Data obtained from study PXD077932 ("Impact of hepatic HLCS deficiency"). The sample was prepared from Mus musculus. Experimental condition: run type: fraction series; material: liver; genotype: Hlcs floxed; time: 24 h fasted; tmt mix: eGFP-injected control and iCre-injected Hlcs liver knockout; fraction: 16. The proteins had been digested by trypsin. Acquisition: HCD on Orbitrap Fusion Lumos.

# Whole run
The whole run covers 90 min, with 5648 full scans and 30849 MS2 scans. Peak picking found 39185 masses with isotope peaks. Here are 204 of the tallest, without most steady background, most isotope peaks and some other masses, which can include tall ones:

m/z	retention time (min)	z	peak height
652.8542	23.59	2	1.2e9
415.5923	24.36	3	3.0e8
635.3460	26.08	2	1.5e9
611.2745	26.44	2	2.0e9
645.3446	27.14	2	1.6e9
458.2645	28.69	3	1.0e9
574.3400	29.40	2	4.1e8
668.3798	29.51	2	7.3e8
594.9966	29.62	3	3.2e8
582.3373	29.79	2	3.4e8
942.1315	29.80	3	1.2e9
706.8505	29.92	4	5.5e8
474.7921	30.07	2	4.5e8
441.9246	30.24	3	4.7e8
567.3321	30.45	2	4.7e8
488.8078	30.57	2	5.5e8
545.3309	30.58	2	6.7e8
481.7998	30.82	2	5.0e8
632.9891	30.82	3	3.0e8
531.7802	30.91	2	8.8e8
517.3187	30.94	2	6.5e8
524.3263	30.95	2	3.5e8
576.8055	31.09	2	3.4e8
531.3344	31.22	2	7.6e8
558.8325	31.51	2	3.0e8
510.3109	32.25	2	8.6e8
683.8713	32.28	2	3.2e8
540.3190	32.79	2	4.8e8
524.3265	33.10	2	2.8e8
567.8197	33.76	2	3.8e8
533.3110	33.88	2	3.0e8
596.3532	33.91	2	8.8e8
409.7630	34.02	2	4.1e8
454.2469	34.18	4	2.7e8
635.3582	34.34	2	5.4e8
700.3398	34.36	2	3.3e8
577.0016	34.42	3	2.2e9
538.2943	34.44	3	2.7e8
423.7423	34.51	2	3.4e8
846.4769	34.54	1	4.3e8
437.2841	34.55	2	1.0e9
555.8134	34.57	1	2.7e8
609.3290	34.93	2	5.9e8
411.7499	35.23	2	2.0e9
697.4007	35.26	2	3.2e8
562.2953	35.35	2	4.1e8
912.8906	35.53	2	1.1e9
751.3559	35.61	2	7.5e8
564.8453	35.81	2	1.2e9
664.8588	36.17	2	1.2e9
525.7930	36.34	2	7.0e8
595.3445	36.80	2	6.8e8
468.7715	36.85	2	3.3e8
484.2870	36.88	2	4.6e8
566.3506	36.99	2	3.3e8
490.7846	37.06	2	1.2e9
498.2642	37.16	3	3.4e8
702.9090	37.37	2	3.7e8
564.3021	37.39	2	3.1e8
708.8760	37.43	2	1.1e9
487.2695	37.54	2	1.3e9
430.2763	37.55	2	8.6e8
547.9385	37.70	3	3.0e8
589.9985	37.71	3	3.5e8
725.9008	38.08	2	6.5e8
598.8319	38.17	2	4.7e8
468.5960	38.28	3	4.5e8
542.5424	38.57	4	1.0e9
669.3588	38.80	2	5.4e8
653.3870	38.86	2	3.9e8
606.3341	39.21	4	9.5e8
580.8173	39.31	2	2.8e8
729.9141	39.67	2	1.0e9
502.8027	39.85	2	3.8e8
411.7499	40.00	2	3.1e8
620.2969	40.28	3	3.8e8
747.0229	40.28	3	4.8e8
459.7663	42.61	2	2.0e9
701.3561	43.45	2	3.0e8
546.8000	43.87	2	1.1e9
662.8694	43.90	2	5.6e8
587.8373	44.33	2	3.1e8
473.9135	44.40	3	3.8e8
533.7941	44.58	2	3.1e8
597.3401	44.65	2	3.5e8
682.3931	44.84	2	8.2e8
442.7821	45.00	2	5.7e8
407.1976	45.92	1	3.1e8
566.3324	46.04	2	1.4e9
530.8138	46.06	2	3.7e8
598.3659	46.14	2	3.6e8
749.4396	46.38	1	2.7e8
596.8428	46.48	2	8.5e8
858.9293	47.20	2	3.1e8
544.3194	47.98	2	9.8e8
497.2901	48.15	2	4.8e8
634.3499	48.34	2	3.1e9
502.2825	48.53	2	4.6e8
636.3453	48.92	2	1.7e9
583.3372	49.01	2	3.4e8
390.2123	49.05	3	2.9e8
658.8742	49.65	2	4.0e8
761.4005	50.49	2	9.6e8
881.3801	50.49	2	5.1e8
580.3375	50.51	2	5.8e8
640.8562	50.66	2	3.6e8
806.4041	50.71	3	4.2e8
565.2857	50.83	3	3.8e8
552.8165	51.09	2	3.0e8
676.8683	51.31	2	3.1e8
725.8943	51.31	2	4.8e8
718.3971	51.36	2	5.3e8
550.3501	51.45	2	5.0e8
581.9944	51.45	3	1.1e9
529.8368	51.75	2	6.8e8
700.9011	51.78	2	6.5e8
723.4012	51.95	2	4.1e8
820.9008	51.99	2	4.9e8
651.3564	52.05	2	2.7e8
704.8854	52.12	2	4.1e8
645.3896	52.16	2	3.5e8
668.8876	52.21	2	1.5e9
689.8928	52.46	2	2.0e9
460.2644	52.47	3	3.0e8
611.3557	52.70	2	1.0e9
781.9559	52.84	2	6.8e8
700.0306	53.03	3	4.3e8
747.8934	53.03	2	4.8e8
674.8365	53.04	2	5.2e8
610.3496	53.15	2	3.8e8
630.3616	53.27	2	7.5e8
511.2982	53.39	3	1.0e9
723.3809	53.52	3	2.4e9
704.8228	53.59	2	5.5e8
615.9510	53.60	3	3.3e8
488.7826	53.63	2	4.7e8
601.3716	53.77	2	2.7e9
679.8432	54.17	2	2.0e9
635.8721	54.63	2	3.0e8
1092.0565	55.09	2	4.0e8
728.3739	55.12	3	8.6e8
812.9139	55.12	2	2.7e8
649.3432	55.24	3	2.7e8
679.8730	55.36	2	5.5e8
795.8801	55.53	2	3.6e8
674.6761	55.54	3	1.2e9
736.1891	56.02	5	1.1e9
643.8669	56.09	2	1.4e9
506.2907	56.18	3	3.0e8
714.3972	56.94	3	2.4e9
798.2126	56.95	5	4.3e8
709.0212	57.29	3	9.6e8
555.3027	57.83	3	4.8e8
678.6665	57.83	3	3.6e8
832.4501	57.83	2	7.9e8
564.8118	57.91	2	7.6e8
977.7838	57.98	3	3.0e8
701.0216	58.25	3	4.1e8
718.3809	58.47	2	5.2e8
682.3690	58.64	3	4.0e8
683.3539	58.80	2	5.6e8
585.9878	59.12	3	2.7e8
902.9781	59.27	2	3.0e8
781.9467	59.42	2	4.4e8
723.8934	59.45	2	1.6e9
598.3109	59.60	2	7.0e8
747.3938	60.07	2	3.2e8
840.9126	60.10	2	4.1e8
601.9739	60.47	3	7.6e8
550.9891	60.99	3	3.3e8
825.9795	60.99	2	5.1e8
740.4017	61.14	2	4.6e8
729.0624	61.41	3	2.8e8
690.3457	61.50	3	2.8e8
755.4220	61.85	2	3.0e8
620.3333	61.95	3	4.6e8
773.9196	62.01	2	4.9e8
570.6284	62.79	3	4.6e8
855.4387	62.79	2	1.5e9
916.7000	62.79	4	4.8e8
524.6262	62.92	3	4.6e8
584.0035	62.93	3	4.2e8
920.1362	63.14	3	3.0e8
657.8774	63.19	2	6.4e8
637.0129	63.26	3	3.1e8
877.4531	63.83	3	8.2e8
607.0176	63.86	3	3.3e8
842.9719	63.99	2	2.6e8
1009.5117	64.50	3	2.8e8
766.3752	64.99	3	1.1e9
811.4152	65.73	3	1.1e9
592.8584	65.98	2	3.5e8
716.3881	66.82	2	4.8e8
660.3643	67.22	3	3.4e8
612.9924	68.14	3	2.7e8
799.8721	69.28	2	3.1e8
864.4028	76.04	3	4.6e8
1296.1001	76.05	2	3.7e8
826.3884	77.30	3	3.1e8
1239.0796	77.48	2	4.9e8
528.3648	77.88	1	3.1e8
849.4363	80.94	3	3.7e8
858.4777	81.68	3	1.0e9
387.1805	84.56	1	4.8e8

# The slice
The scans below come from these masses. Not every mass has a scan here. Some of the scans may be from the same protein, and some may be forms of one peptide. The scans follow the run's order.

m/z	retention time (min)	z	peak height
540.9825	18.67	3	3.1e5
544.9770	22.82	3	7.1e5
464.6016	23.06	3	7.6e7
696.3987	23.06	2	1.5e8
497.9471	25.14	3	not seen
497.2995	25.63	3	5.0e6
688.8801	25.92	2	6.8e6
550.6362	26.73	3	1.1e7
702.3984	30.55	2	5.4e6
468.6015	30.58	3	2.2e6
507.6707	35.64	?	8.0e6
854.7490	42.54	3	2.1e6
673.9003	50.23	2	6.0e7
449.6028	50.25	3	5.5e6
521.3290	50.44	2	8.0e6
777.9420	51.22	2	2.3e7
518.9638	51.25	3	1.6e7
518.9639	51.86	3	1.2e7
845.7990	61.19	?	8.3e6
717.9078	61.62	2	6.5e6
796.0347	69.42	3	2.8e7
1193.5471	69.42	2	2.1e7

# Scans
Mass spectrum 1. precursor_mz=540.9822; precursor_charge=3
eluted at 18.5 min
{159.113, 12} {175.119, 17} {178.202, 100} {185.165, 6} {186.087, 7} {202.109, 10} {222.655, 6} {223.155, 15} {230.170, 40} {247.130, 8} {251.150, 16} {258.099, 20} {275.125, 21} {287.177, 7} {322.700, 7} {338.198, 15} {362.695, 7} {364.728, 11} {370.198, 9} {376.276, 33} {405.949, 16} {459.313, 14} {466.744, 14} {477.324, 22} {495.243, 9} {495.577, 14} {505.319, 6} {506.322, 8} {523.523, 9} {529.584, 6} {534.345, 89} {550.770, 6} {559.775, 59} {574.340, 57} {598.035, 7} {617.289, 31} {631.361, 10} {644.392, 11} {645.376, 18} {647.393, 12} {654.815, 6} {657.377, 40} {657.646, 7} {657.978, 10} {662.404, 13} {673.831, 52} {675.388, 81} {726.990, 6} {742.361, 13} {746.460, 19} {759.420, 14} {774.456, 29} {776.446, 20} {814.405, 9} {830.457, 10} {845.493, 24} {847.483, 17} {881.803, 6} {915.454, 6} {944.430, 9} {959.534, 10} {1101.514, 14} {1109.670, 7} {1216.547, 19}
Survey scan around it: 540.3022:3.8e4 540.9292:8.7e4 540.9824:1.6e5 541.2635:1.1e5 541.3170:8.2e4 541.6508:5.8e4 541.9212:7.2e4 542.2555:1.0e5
Assigned peaks:
* 186.087 = internal-AN
* 230.170 = intact tag
* 322.700 = y4-H2O 2+
* 338.198 = b4 2+
* 376.276 = y1
* 459.313 = b2
* 477.324 = y2
* 534.345 = y3
* 574.340 = b3
* 644.392 = y4-H2O
* 645.376 = y4-NH3
* 647.393 = a4
* 657.377 = b4-H2O
* 662.404 = y4
* 675.388 = b4
* 746.460 = a5
* 759.420 = y5-NH3
* 774.456 = b5
* 776.446 = y5
* 830.457 = y6-NH3
* 845.493 = b6
* 847.483 = y6
* 959.534 = b7
ID: K[TMT6plex]TDTVANQGTK[TMT6plex] [fairly high]
Source protein: Ribosome-binding protein 1 (Rrbp1, Q99PL5)

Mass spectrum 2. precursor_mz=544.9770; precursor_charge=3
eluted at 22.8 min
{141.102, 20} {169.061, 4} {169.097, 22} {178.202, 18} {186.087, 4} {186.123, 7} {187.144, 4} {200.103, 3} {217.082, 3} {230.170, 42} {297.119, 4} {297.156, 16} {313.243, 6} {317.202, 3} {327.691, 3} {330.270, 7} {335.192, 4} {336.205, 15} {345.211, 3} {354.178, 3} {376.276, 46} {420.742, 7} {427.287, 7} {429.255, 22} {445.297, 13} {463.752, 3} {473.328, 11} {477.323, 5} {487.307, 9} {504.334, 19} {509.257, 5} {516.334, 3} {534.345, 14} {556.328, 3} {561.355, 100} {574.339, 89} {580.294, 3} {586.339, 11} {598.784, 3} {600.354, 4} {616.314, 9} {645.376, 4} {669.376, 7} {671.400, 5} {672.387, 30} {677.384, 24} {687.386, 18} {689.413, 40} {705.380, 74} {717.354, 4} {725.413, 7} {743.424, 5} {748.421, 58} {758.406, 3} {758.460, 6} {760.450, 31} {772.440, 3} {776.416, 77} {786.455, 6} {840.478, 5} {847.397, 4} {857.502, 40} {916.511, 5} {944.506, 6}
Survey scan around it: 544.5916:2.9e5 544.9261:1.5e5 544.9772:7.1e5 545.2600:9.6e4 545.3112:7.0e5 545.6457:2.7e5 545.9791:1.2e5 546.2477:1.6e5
Assigned peaks:
* 141.102 = internal-AP-CO
* 169.097 = internal-AP
* 186.087 = internal-QG
* 200.103 = internal-AQ
* 217.082 = internal-SE
* 230.170 = intact tag
* 297.156 = internal-PAQ
* 330.270 = a1
* 345.211 = y4 2+
* 354.178 = internal-PAQG
* 376.276 = y1
* 420.742 = y6-NH3 2+
* 427.287 = b2-H2O
* 429.255 = y6 2+
* 445.297 = b2
* 463.752 = b7-H2O 2+
* 487.307 = y2-NH3
* 504.334 = y2
* 556.328 = b3-H2O
* 561.355 = y3
* 574.339 = b3
* 671.400 = y4-H2O
* 672.387 = y4-NH3
* 677.384 = a4
* 689.413 = y4
* 705.380 = b4
* 743.424 = y5-NH3
* 748.421 = a5
* 758.406 = b5-H2O
* 760.450 = y5
* 776.416 = b5
* 840.478 = y6-NH3
* 857.502 = y6
* 916.511 = a7
* 944.506 = b7
ID: K[TMT6plex]SEMAPAQGQK[TMT6plex] [medium]; alternatively [TMT6plex]-KSEMAPAQGQK[TMT6plex] [very low]
Positional isomers that this scan does not fully resolve.
Source protein: Ribosome-binding protein 1 (Rrbp1, Q99PL5)

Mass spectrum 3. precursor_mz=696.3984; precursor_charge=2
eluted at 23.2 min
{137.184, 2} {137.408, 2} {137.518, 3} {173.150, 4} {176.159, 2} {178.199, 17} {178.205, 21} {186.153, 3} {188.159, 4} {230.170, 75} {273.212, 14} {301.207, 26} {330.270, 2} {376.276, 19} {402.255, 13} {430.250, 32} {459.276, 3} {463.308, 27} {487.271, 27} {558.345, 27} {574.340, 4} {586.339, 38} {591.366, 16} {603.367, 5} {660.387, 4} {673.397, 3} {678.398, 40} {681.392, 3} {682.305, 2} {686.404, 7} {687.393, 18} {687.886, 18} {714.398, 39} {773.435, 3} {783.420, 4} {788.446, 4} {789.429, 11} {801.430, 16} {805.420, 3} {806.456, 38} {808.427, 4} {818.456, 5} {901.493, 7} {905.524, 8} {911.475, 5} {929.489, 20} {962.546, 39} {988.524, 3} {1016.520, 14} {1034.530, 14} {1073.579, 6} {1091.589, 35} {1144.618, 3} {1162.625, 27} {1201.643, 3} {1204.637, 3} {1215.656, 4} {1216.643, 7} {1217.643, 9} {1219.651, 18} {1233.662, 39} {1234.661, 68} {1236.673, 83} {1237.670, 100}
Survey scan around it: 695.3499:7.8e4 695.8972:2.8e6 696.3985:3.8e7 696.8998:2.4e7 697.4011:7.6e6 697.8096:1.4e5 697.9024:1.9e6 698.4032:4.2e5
Assigned peaks:
* 230.170 = intact tag
* 273.212 = a1
* 301.207 = b1
* 376.276 = y1
* 402.255 = a2
* 430.250 = b2
* 459.276 = a3
* 463.308 = y2
* 487.271 = b3
* 558.345 = a4
* 574.340 = y3-NH3
* 586.339 = b4
* 591.366 = y3
* 660.387 = y4-H2O
* 678.398 = y4
* 686.404 = a5
* 687.393 = precursor-H2O 2+
* 687.886 = precursor-NH3 2+
* 714.398 = b5
* 773.435 = a6
* 783.420 = b6-H2O
* 788.446 = y5-H2O
* 789.429 = y5-NH3
* 801.430 = b6
* 806.456 = y5
* 901.493 = a7
* 905.524 = y6
* 911.475 = b7-H2O
* 929.489 = b7
* 962.546 = y7
* 988.524 = a8
* 1016.520 = b8
* 1073.579 = y8-H2O
* 1091.589 = y8
ID: [TMT6plex]-AEGVQSQSK[TMT6plex] [high]
Source protein: Ribosome-binding protein 1 (Rrbp1, Q99PL5)

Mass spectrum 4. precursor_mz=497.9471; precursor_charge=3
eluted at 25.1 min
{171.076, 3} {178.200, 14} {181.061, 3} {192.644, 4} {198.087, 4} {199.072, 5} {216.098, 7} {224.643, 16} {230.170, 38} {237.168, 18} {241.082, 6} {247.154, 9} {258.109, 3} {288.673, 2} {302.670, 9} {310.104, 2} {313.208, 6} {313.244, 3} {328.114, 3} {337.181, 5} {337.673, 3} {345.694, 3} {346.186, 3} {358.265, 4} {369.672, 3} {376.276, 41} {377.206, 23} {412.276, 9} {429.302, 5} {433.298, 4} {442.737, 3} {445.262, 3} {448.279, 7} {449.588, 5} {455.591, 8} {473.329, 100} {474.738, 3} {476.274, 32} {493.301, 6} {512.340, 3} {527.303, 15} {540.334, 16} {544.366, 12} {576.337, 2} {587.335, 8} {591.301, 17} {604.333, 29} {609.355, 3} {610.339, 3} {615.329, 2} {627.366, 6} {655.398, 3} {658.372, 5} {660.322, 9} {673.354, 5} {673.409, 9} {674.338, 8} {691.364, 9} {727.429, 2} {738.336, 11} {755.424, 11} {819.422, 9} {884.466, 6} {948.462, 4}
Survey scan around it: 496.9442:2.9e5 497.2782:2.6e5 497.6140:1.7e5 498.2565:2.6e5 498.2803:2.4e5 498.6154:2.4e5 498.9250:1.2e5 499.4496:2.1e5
Assigned peaks:
* 198.087 = internal-QS-H2O
* 216.098 = internal-QS
* 230.170 = intact tag
* 237.168 = y2 2+
* 258.109 = internal-QE
* 358.265 = y1-H2O
* 376.276 = y1
* 377.206 = b1
* 412.276 = b2-CH4SO
* 448.279 = a2
* 473.329 = y2
* 476.274 = b2
* 540.334 = b3-CH4SO
* 544.366 = y3
* 576.337 = a3
* 604.333 = b3
* 627.366 = b4-CH4SO
* 655.398 = y4-H2O
* 673.354 = b4-H2O
* 673.409 = y4
* 674.338 = b4-NH3
* 691.364 = b4
* 755.424 = b5-CH4SO
* 819.422 = b5
* 884.466 = b6-CH4SO
* 948.462 = b6
ID: [TMT6plex]-M[Oxidation]VQSQEAPK[TMT6plex] [high]
Source protein: Ribosome-binding protein 1 (Rrbp1, Q99PL5)

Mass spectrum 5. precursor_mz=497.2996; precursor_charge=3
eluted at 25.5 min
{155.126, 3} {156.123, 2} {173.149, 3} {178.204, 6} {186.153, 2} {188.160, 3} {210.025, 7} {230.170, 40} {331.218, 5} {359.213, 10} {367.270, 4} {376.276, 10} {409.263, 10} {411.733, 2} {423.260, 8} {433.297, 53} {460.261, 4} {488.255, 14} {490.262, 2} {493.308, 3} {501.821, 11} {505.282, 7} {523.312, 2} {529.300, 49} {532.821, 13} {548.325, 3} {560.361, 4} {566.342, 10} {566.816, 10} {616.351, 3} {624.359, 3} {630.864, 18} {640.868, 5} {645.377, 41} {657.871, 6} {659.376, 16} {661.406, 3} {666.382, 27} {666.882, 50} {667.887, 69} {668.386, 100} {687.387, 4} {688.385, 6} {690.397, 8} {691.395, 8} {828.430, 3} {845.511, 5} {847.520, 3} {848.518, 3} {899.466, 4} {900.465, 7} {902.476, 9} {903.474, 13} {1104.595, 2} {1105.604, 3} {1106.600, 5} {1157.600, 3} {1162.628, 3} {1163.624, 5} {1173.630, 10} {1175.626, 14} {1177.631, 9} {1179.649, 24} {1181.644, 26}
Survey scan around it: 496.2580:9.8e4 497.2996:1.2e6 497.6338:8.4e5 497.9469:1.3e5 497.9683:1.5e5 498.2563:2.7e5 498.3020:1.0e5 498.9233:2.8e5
Assigned peaks:
* 230.170 = intact tag
* 331.218 = a1
* 359.213 = b1
* 376.276 = y1
* 423.260 = b3 2+
* 433.297 = y2
* 460.261 = a2
* 488.255 = b2
* 493.308 = y5-NH3 2+
* 501.821 = y5 2+
* 529.300 = b5 2+
* 548.325 = y3
* 566.342 = y6 2+
* 645.377 = y4
* 845.511 = b3
ID: [TMT6plex]-EEK[TMT6plex]PN[Deamidated]GK[TMT6plex] [high]
Source protein: Ribosome-binding protein 1 (Rrbp1, Q99PL5)

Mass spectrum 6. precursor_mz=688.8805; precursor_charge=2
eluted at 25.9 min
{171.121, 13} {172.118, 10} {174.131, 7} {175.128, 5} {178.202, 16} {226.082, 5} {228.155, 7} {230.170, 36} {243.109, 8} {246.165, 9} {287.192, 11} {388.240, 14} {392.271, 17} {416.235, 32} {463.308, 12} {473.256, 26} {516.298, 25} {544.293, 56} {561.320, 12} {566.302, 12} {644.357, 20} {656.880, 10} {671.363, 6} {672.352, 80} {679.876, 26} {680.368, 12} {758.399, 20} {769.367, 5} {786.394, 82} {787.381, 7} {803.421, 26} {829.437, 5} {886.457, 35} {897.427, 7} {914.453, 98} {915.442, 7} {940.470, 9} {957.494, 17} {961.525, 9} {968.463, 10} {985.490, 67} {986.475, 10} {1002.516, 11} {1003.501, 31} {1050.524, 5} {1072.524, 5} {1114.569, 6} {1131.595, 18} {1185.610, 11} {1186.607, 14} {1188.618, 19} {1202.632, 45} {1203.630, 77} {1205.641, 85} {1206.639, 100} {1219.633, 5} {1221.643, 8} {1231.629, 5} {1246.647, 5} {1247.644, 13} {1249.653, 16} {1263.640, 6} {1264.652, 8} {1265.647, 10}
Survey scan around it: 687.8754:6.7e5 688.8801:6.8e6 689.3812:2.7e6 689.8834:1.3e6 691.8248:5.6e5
Assigned peaks:
* 230.170 = intact tag
* 287.192 = b1
* 388.240 = a2
* 416.235 = b2
* 463.308 = y2
* 473.256 = b3
* 516.298 = a4
* 544.293 = b4
* 644.357 = a5
* 672.352 = b5
* 679.876 = precursor-H2O 2+
* 680.368 = precursor-NH3 2+
* 758.399 = a6
* 769.367 = b6-NH3
* 786.394 = b6
* 886.457 = a7
* 897.427 = b7-NH3
* 914.453 = b7
* 961.525 = y7
ID: [TMT6plex]-GEGAQNQSK[TMT6plex] [high]
Source protein: Ribosome-binding protein 1 (Rrbp1, Q99PL5)

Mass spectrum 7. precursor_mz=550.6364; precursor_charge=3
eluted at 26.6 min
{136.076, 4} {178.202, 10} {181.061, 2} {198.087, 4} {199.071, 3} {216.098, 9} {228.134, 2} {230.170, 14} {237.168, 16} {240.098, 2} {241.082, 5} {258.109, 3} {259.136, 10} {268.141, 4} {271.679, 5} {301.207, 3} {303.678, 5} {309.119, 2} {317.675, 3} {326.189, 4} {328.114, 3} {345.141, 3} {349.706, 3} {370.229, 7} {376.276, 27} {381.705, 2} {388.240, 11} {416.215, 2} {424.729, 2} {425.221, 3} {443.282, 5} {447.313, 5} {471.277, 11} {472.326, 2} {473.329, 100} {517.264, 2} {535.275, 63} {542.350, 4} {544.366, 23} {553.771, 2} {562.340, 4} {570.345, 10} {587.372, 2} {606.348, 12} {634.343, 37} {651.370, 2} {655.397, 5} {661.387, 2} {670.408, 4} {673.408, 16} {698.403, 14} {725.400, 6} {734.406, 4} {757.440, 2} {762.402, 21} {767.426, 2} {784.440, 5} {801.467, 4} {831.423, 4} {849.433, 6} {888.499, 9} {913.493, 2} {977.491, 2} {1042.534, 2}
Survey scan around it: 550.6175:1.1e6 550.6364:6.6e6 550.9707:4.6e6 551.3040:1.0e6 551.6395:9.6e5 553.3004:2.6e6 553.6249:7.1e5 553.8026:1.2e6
Against scan 4, the neutral mass is about 158.07 Da heavier. Shared peaks include that scan's y1, y2, y2 2+, y3 and y4. Shifted by that mass: scan 4's b1 to 535.275 (b3 here), b2 to 634.343 (b4 here), b3 to 762.402 (b5 here), b4 to 849.433 (b6 here), b5 to 977.491 (b7 here).
Assigned peaks:
* 198.087 = internal-QS-H2O
* 216.098 = internal-QS
* 228.134 = internal-VQ
* 230.170 = intact tag
* 237.168 = y2 2+
* 240.098 = internal-QE-H2O
* 258.109 = internal-QE
* 301.207 = b1
* 345.141 = internal-SQE
* 370.229 = b2-H2O
* 376.276 = y1
* 388.240 = b2
* 471.277 = b3-CH4SO
* 473.329 = y2
* 517.264 = b3-H2O
* 535.275 = b3
* 544.366 = y3
* 570.345 = b4-CH4SO
* 606.348 = a4
* 634.343 = b4
* 655.397 = y4-H2O
* 673.408 = y4
* 698.403 = b5-CH4SO
* 734.406 = a5
* 762.402 = b5
* 784.440 = y5-NH3
* 801.467 = y5
* 831.423 = b6-H2O
* 849.433 = b6
* 888.499 = y6
* 913.493 = b7-CH4SO
* 977.491 = b7
* 1042.534 = b8-CH4SO
ID: [TMT6plex]-ASM[Oxidation]VQSQEAPK[TMT6plex] [high]
Source protein: Ribosome-binding protein 1 (Rrbp1, Q99PL5)

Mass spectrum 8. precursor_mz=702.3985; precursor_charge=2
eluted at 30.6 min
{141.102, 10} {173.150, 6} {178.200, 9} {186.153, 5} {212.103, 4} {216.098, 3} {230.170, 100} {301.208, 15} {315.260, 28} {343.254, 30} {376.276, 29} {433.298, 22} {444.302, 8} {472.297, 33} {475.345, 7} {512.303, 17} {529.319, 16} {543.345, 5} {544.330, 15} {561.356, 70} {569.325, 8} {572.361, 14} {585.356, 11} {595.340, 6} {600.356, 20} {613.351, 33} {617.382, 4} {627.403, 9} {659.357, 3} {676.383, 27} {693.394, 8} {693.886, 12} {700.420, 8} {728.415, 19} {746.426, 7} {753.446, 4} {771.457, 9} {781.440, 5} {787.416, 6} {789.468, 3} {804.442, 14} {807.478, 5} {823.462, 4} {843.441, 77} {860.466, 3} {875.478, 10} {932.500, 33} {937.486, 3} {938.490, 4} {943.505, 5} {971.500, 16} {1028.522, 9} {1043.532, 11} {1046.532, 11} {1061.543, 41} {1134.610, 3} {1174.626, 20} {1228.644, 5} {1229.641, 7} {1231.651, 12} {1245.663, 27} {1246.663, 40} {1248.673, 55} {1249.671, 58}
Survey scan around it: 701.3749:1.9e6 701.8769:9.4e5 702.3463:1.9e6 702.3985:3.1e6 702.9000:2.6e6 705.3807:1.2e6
Assigned peaks:
* 230.170 = intact tag
* 315.260 = a1
* 343.254 = b1
* 376.276 = y1
* 433.298 = y2
* 444.302 = a2
* 472.297 = b2
* 529.319 = b3
* 543.345 = y3-H2O
* 544.330 = y3-NH3
* 561.356 = y3
* 572.361 = a4
* 600.356 = b4
* 659.357 = y4-NH3
* 676.383 = y4
* 693.394 = precursor-H2O 2+
* 693.886 = precursor-NH3 2+
* 700.420 = a5
* 728.415 = b5
* 787.416 = y5-NH3
* 804.442 = y5
* 843.441 = b6
* 875.478 = y6
* 932.500 = y7
* 943.505 = a7
* 971.500 = b7
* 1028.522 = b8
* 1043.532 = y8-H2O
* 1061.543 = y8
ID: [TMT6plex]-IEGAQN[Deamidated]QGK[TMT6plex] [high]
Source protein: Ribosome-binding protein 1 (Rrbp1, Q99PL5)

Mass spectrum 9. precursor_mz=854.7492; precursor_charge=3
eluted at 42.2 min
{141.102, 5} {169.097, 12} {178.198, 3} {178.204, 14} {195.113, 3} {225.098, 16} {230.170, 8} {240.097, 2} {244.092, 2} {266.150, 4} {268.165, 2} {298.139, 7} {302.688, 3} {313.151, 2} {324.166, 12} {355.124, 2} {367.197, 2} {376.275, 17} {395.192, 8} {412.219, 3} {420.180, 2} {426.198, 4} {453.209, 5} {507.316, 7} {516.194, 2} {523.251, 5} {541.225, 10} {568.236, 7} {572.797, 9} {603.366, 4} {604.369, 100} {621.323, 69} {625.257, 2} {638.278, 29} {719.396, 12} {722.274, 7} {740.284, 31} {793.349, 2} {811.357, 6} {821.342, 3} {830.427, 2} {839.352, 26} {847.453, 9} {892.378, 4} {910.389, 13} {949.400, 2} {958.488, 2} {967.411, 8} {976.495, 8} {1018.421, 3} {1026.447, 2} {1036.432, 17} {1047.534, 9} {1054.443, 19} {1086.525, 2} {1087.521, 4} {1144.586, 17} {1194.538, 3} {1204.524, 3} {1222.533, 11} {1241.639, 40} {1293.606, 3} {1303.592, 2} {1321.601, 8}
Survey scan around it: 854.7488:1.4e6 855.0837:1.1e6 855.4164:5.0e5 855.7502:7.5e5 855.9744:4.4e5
Assigned peaks:
* 141.102 = internal-PA-CO
* 169.097 = internal-PA
* 195.113 = internal-PP
* 225.098 = b2
* 230.170 = intact tag
* 244.092 = internal-QD
* 266.150 = internal-PPA
* 268.165 = internal-PAV
* 298.139 = internal-PAE
* 302.688 = y3 2+
* 313.151 = internal-AGSP
* 324.166 = b3
* 376.275 = y1
* 395.192 = internal-PPAE
* 420.180 = b8 2+
* 426.198 = internal-PAEQ
* 453.209 = b4
* 507.316 = y2
* 523.251 = internal-PPAEQ
* 541.225 = internal-PAEQD
* 568.236 = b5
* 572.797 = y8 2+
* 604.369 = y3
* 621.323 = y9 2+
* 625.257 = b6
* 638.278 = internal-PPAEQD
* 719.396 = y4
* 722.274 = b7-H2O
* 740.284 = b7
* 811.357 = a8
* 821.342 = b8-H2O
* 830.427 = y5-NH3
* 839.352 = b8
* 847.453 = y5
* 892.378 = b9-H2O
* 910.389 = b9
* 949.400 = b10-H2O
* 958.488 = y6-H2O
* 967.411 = b10
* 976.495 = y6
* 1026.447 = a11
* 1036.432 = b11-H2O
* 1047.534 = y7
* 1054.443 = b11
* 1144.586 = y8
* 1194.538 = a13
* 1204.524 = b13-H2O
* 1222.533 = b13
* 1241.639 = y9
* 1293.606 = a14
* 1303.592 = b14-H2O
* 1321.601 = b14
ID: SHVEDGDVAGSPAVPPAEQDPMK[TMT6plex] [high]
Source protein: Ribosome-binding protein 1 (Rrbp1, Q99PL5)

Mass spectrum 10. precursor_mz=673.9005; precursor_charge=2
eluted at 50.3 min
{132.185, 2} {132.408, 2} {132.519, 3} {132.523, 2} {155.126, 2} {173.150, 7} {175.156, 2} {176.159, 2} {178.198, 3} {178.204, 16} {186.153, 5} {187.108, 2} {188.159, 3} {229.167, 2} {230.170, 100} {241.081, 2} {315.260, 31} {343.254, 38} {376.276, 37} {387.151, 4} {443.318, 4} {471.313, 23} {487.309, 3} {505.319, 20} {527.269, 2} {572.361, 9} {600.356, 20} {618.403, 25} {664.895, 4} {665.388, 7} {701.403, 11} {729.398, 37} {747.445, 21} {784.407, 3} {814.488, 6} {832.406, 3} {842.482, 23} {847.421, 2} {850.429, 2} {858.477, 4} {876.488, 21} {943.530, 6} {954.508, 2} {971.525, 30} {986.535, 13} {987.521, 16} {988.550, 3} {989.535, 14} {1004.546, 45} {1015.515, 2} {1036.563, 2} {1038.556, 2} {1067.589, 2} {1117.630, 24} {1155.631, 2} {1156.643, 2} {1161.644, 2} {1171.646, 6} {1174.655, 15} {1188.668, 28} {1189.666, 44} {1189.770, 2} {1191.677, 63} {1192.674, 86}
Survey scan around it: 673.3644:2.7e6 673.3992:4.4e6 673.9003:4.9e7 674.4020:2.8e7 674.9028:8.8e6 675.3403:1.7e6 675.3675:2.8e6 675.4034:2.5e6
Assigned peaks:
* 230.170 = intact tag
* 315.260 = a1
* 343.254 = b1
* 376.276 = y1
* 387.151 = internal-QEE
* 443.318 = a2
* 471.313 = b2
* 487.309 = y2-H2O
* 505.319 = y2
* 572.361 = a3
* 600.356 = b3
* 618.403 = y3
* 664.895 = precursor-H2O 2+
* 665.388 = precursor-NH3 2+
* 701.403 = a4
* 729.398 = b4
* 747.445 = y4
* 814.488 = a5
* 842.482 = b5
* 858.477 = y5-H2O
* 876.488 = y5
* 943.530 = a6
* 971.525 = b6
* 986.535 = y6-H2O
* 987.521 = y6-NH3
* 1004.546 = y6
ID: [TMT6plex]-IQEELEK[TMT6plex] [medium]; alternatively [TMT6plex]-LQEELEK[TMT6plex] [very low]
I/L variants: identical fragment masses.
Source protein: Ribosome-binding protein 1 (Rrbp1, Q99PL5) (or a close relative)

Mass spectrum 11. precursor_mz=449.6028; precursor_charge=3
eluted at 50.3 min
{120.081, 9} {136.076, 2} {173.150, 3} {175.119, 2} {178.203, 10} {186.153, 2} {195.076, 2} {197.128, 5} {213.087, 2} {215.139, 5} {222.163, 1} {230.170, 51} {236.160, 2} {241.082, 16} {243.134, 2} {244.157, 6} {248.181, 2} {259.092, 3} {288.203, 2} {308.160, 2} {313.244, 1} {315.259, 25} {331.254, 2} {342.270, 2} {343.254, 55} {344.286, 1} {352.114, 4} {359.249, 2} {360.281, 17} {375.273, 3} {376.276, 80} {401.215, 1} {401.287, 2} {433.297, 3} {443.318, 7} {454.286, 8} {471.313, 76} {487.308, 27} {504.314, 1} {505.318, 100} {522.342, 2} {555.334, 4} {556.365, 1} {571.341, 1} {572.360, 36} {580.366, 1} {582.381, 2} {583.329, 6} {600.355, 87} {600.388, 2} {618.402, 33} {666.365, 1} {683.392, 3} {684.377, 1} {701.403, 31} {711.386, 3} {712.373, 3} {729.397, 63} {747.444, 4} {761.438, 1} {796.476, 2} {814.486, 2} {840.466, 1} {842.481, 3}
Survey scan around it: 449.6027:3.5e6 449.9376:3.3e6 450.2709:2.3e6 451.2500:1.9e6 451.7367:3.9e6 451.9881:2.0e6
Assigned peaks:
* 215.139 = internal-EL-CO
* 230.170 = intact tag
* 241.082 = internal-EE-H2O
* 243.134 = internal-EL
* 244.157 = y2-H2O 2+
* 259.092 = internal-EE
* 315.259 = a1
* 343.254 = b1
* 359.249 = y1-NH3
* 376.276 = y1
* 443.318 = a2
* 454.286 = b2-NH3
* 471.313 = b2
* 487.308 = y2-H2O
* 505.318 = y2
* 572.360 = a3
* 583.329 = b3-NH3
* 600.355 = b3
* 600.388 = y3-H2O
* 618.402 = y3
* 701.403 = a4
* 711.386 = b4-H2O
* 712.373 = b4-NH3
* 729.397 = b4
* 747.444 = y4
* 814.486 = a5
* 842.481 = b5
ID: [TMT6plex]-IQEELEK[TMT6plex] [medium]; alternatively [TMT6plex]-LQEELEK[TMT6plex] [very low]
I/L variants: identical fragment masses.
Source protein: Ribosome-binding protein 1 (Rrbp1, Q99PL5) (or a close relative)

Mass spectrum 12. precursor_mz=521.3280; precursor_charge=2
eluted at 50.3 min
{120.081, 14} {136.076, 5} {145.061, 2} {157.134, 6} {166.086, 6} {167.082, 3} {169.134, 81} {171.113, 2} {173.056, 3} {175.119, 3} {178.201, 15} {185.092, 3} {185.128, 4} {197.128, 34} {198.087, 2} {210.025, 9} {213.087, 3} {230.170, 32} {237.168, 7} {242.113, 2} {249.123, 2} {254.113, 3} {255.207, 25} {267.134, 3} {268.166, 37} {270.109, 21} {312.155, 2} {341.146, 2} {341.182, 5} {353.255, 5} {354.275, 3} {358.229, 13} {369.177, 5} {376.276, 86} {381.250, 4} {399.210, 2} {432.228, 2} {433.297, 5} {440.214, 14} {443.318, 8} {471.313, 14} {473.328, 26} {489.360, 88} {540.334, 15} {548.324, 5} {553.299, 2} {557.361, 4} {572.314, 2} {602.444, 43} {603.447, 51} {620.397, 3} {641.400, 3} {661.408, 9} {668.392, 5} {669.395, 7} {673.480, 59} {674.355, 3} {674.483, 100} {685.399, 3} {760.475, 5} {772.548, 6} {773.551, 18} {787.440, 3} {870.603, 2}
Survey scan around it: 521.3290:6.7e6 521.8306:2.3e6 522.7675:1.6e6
Assigned peaks:
* 145.061 = a2
* 173.056 = b2
* 230.170 = intact tag
* 242.113 = a3
* 268.166 = internal-PVA
* 270.109 = b3
* 312.155 = internal-DPV
* 341.182 = a4
* 369.177 = b4
* 376.276 = y1
* 381.250 = internal-PVAI
* 440.214 = b5
* 489.360 = y2
* 553.299 = b6
* 602.444 = y3
* 673.480 = y4
* 772.548 = y5
ID: GDPVAILK[TMT6plex] [high]
Source protein: Ribosome-binding protein 1 (Rrbp1, Q99PL5)

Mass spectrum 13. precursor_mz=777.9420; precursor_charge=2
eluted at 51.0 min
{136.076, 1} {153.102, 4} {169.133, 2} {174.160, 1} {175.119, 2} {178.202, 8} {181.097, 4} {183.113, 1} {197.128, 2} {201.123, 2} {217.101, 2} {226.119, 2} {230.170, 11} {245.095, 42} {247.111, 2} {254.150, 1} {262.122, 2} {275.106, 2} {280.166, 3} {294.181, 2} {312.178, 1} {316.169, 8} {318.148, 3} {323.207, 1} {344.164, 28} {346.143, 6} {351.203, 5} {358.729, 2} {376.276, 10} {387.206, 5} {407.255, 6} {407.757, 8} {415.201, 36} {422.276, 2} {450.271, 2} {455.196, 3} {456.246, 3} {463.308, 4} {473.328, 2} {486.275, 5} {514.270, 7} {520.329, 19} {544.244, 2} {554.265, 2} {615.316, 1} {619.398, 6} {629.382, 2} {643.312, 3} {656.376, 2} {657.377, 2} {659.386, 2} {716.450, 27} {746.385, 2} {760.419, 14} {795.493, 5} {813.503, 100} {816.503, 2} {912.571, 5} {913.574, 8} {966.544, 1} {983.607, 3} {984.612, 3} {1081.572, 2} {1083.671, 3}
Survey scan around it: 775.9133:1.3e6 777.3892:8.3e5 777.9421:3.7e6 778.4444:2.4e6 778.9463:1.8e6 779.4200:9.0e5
Assigned peaks:
* 169.133 = internal-VP-CO
* 197.128 = internal-VP
* 201.123 = a2
* 217.101 = internal-PM[Oxidation]-CO
* 230.170 = intact tag
* 245.095 = internal-PM[Oxidation]
* 247.111 = internal-M[Oxidation]V
* 254.150 = internal-PVG
* 294.181 = internal-VPP
* 318.148 = internal-M[Oxidation]VA
* 344.164 = internal-VPM[Oxidation]
* 351.203 = internal-PPVG
* 376.276 = y1
* 407.255 = y6 2+
* 415.201 = internal-PM[Oxidation]VA
* 455.196 = b4-H2O
* 463.308 = y2
* 514.270 = internal-PM[Oxidation]VAV
* 520.329 = y3
* 554.265 = b5-H2O
* 615.316 = a6
* 619.398 = y4
* 643.312 = b6
* 716.450 = y5
* 795.493 = y6-H2O
* 813.503 = y6
* 912.571 = y7
* 983.607 = y8
ID: EVPM[Oxidation]VAVPPVGSK[TMT6plex] [fairly high]
Source protein: Ribosome-binding protein 1 (Rrbp1, Q99PL5)

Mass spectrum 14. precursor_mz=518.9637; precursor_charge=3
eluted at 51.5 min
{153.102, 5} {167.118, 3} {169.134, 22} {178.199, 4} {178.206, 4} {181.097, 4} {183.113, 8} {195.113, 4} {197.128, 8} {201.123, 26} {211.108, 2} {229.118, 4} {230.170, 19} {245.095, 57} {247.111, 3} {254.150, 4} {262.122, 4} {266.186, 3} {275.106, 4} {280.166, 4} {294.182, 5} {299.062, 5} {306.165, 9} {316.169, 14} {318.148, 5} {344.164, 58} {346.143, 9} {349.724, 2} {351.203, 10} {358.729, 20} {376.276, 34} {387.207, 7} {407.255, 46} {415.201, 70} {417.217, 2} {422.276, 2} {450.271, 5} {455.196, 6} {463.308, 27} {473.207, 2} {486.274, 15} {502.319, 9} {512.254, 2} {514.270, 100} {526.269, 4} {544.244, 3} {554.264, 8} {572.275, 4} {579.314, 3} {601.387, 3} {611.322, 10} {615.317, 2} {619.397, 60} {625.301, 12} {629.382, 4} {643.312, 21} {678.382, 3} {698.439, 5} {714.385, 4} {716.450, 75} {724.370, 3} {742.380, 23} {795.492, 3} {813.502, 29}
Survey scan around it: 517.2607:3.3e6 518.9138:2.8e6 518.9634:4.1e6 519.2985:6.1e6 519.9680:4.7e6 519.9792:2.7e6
Same neutral mass as scan 13, in a different charge state. Recurring here: scan 13's b6, y1, y2, y4, y5, y6 and y6 2+.
Assigned peaks:
* 167.118 = internal-PP-CO
* 169.134 = internal-VP-CO
* 195.113 = internal-PP
* 197.128 = internal-VP
* 201.123 = a2
* 211.108 = b2-H2O
* 229.118 = b2
* 230.170 = intact tag
* 245.095 = internal-PM[Oxidation]
* 247.111 = internal-M[Oxidation]V
* 254.150 = internal-PVG
* 294.182 = internal-VPP
* 318.148 = internal-M[Oxidation]VA
* 344.164 = internal-VPM[Oxidation]
* 349.724 = y5-H2O 2+
* 351.203 = internal-PPVG
* 358.729 = y5 2+
* 376.276 = y1
* 407.255 = y6 2+
* 415.201 = internal-PM[Oxidation]VA
* 417.217 = internal-M[Oxidation]VAV
* 455.196 = b4-H2O
* 463.308 = y2
* 473.207 = b4
* 502.319 = y3-H2O
* 514.270 = internal-PM[Oxidation]VAV
* 554.264 = b5-H2O
* 572.275 = b5
* 579.314 = b6-CH4SO
* 601.387 = y4-H2O
* 611.322 = internal-PM[Oxidation]VAVP
* 615.317 = a6
* 619.397 = y4
* 625.301 = b6-H2O
* 643.312 = b6
* 678.382 = b7-CH4SO
* 698.439 = y5-H2O
* 714.385 = a7
* 716.450 = y5
* 724.370 = b7-H2O
* 742.380 = b7
* 795.492 = y6-H2O
* 813.502 = y6
ID: EVPM[Oxidation]VAVPPVGSK[TMT6plex] [fairly high]
Source protein: Ribosome-binding protein 1 (Rrbp1, Q99PL5)

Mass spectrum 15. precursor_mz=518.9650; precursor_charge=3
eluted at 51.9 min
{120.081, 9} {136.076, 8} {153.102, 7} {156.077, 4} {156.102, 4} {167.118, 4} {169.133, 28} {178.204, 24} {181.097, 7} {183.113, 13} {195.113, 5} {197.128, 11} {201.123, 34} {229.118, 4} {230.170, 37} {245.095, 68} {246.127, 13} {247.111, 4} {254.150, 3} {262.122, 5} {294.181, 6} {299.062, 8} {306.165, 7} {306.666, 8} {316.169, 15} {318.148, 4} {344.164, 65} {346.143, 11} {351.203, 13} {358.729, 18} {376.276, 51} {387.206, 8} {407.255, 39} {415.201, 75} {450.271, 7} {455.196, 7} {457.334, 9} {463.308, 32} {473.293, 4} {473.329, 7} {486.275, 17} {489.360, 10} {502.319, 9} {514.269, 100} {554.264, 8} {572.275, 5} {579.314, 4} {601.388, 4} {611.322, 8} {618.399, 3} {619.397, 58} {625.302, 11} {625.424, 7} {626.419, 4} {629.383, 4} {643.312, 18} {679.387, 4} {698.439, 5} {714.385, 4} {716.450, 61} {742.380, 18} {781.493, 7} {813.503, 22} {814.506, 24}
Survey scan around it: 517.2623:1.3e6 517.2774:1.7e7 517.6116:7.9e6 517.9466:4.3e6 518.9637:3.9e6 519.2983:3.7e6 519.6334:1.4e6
Same neutral mass as scan 13, at another charge. The peaks in common include scan 13's b6, y1, y2, y4, y5, y6 and y6 2+.
Assigned peaks:
* 201.123 = a2
* 229.118 = b2
* 230.170 = intact tag
* 254.150 = internal-PVG
* 294.181 = internal-VPP
* 318.148 = internal-M[Oxidation]VA
* 344.164 = internal-VPM[Oxidation]
* 351.203 = internal-PPVG
* 358.729 = y5 2+
* 376.276 = y1
* 407.255 = y6 2+
* 415.201 = internal-PM[Oxidation]VA
* 455.196 = b4-H2O
* 463.308 = y2
* 502.319 = y3-H2O
* 514.269 = internal-PM[Oxidation]VAV
* 554.264 = b5-H2O
* 572.275 = b5
* 579.314 = b6-CH4SO
* 601.388 = y4-H2O
* 611.322 = internal-PM[Oxidation]VAVP
* 619.397 = y4
* 625.302 = b6-H2O
* 643.312 = b6
* 698.439 = y5-H2O
* 714.385 = a7
* 716.450 = y5
* 742.380 = b7
* 813.503 = y6
ID: EVPM[Oxidation]VAVPPVGSK[TMT6plex] [fairly high]
Source protein: Ribosome-binding protein 1 (Rrbp1, Q99PL5)

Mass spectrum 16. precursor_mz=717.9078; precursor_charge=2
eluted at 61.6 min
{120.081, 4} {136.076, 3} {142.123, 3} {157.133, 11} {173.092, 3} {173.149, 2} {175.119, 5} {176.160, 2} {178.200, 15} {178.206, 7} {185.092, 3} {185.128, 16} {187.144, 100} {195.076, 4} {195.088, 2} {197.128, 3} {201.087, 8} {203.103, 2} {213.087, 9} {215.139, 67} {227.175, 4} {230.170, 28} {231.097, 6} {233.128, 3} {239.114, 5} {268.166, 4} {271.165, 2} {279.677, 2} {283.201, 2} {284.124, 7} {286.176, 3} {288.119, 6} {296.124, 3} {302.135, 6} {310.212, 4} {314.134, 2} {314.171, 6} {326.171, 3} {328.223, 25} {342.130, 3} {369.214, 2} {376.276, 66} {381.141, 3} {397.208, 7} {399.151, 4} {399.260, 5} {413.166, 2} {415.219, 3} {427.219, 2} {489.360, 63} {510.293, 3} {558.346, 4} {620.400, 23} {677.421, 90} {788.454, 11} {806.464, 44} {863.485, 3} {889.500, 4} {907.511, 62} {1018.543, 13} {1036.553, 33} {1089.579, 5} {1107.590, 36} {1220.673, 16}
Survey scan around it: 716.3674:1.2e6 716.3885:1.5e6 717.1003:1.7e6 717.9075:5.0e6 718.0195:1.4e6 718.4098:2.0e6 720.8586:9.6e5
Assigned peaks:
* 157.133 = internal-LA-CO
* 173.092 = internal-AE-CO
* 185.128 = internal-LA
* 187.144 = a2
* 197.128 = b2-H2O
* 201.087 = internal-AE
* 203.103 = internal-ET-CO
* 213.087 = internal-ET-H2O
* 215.139 = b2
* 227.175 = internal-IL
* 230.170 = intact tag
* 231.097 = internal-ET
* 284.124 = internal-AET-H2O
* 288.119 = internal-TEG
* 302.135 = internal-AET
* 310.212 = b3-H2O
* 314.171 = internal-LAE
* 328.223 = b3
* 376.276 = y1
* 399.260 = b4
* 415.219 = internal-LAET
* 489.360 = y2
* 510.293 = b5-H2O
* 620.400 = y3
* 677.421 = y4
* 788.454 = y5-H2O
* 806.464 = y5
* 889.500 = y6-H2O
* 907.511 = y6
* 1018.543 = y7-H2O
* 1036.553 = y7
* 1089.579 = y8-H2O
* 1107.590 = y8
* 1220.673 = y9
ID: TILAETEGMLK[TMT6plex] [high]
Source protein: Ribosome-binding protein 1 (Rrbp1, Q99PL5)

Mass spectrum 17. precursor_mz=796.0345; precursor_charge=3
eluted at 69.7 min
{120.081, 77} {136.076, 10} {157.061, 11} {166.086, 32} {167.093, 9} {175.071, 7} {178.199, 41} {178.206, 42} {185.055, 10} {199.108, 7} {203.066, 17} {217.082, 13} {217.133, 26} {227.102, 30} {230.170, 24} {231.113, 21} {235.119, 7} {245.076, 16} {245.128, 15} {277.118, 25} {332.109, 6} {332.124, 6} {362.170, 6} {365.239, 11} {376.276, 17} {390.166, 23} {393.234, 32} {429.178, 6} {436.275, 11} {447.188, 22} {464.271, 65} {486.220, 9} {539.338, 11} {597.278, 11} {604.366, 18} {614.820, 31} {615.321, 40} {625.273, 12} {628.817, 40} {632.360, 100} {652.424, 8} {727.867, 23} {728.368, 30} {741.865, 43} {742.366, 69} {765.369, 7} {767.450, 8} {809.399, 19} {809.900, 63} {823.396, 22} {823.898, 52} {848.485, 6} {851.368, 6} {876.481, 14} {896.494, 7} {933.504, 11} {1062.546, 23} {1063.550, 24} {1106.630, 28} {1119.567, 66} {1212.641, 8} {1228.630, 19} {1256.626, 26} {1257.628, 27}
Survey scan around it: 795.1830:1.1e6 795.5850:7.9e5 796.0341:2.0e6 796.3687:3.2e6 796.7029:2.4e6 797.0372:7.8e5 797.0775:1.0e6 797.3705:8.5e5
Assigned peaks:
* 120.081 = F immonium
* 136.076 = Y immonium
* 166.086 = y1
* 175.071 = internal-SD-CO
* 185.055 = internal-SD-H2O
* 199.108 = internal-PE-CO
* 203.066 = internal-SD
* 217.082 = internal-DE-CO
* 217.133 = internal-PF-CO
* 227.102 = internal-PE
* 230.170 = intact tag
* 235.119 = internal-HP
* 245.076 = internal-DE
* 245.128 = internal-PF
* 277.118 = y2-H2O
* 332.109 = internal-SDE
* 365.239 = a1
* 390.166 = internal-PEY
* 393.234 = b1
* 436.275 = a2
* 447.188 = internal-PFSD
* 464.271 = b2
* 604.366 = a4
* 625.273 = internal-PFGEGH
* 628.817 = b10 2+
* 632.360 = b4
* 741.865 = b12 2+
* 742.366 = b12 2+ 13C
* 823.396 = b13 2+
* 848.485 = a6
* 876.481 = b6
* 933.504 = b7
* 1062.546 = b8
* 1063.550 = b8 13C
* 1119.567 = b9
* 1228.630 = a10
* 1256.626 = b10
* 1257.628 = b10 13C
ID: [TMT6plex]-YAPAPFGEGHPEYPFSDEF [high]
Source protein: Aldo-keto reductase family 1, member C19 (Akr1c19, G3X9Y6)

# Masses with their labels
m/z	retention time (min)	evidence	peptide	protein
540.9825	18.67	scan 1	K[TMT6plex]TDTVANQGTK[TMT6plex]	Rrbp1
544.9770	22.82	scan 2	K[TMT6plex]SEMAPAQGQK[TMT6plex] (site uncertain)	Rrbp1
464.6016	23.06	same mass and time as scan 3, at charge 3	[TMT6plex]-AEGVQSQSK[TMT6plex]	Rrbp1
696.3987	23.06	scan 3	[TMT6plex]-AEGVQSQSK[TMT6plex]	Rrbp1
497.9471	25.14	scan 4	[TMT6plex]-M[Oxidation]VQSQEAPK[TMT6plex]	Rrbp1
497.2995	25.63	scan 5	[TMT6plex]-EEK[TMT6plex]PN[Deamidated]GK[TMT6plex]	Rrbp1
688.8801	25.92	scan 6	[TMT6plex]-GEGAQNQSK[TMT6plex]	Rrbp1
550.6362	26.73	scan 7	[TMT6plex]-ASM[Oxidation]VQSQEAPK[TMT6plex]	Rrbp1
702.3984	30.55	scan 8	[TMT6plex]-IEGAQN[Deamidated]QGK[TMT6plex]	Rrbp1
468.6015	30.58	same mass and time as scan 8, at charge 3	[TMT6plex]-IEGAQN[Deamidated]QGK[TMT6plex]	Rrbp1
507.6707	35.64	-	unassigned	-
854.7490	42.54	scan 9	SHVEDGDVAGSPAVPPAEQDPMK[TMT6plex]	Rrbp1
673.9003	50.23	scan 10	[TMT6plex]-IQEELEK[TMT6plex] (I or L uncertain)	Rrbp1 (or a close relative)
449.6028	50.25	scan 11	[TMT6plex]-IQEELEK[TMT6plex] (I or L uncertain)	Rrbp1 (or a close relative)
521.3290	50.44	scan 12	GDPVAILK[TMT6plex]	Rrbp1
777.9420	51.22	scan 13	EVPM[Oxidation]VAVPPVGSK[TMT6plex]	Rrbp1
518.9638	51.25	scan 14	EVPM[Oxidation]VAVPPVGSK[TMT6plex]	Rrbp1
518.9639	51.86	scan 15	EVPM[Oxidation]VAVPPVGSK[TMT6plex]	Rrbp1
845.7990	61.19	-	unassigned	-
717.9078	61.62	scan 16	TILAETEGMLK[TMT6plex]	Rrbp1
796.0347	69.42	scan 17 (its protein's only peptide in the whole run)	[TMT6plex]-YAPAPFGEGHPEYPFSDEF	Akr1c19 (rests on one peptide)
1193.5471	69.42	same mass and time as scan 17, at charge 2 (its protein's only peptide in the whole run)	[TMT6plex]-YAPAPFGEGHPEYPFSDEF	Akr1c19 (rests on one peptide)

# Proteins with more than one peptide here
- Scans 1, 2, 3, 4, 5, 6, 7, 8, 9, 10, 11, 12, 13, 14, 15 and 16: 13 peptides of Ribosome-binding protein 1 (Rrbp1, Q99PL5). These scans cover residues 76-82, 176-188, 321-329, 432-440, 703-711, 742-752, 802-823, 895-902, 1332-1342, 1462-1484 and 1520-1526 of its 1605 residues. 1 of the peptides could also come from a close relative.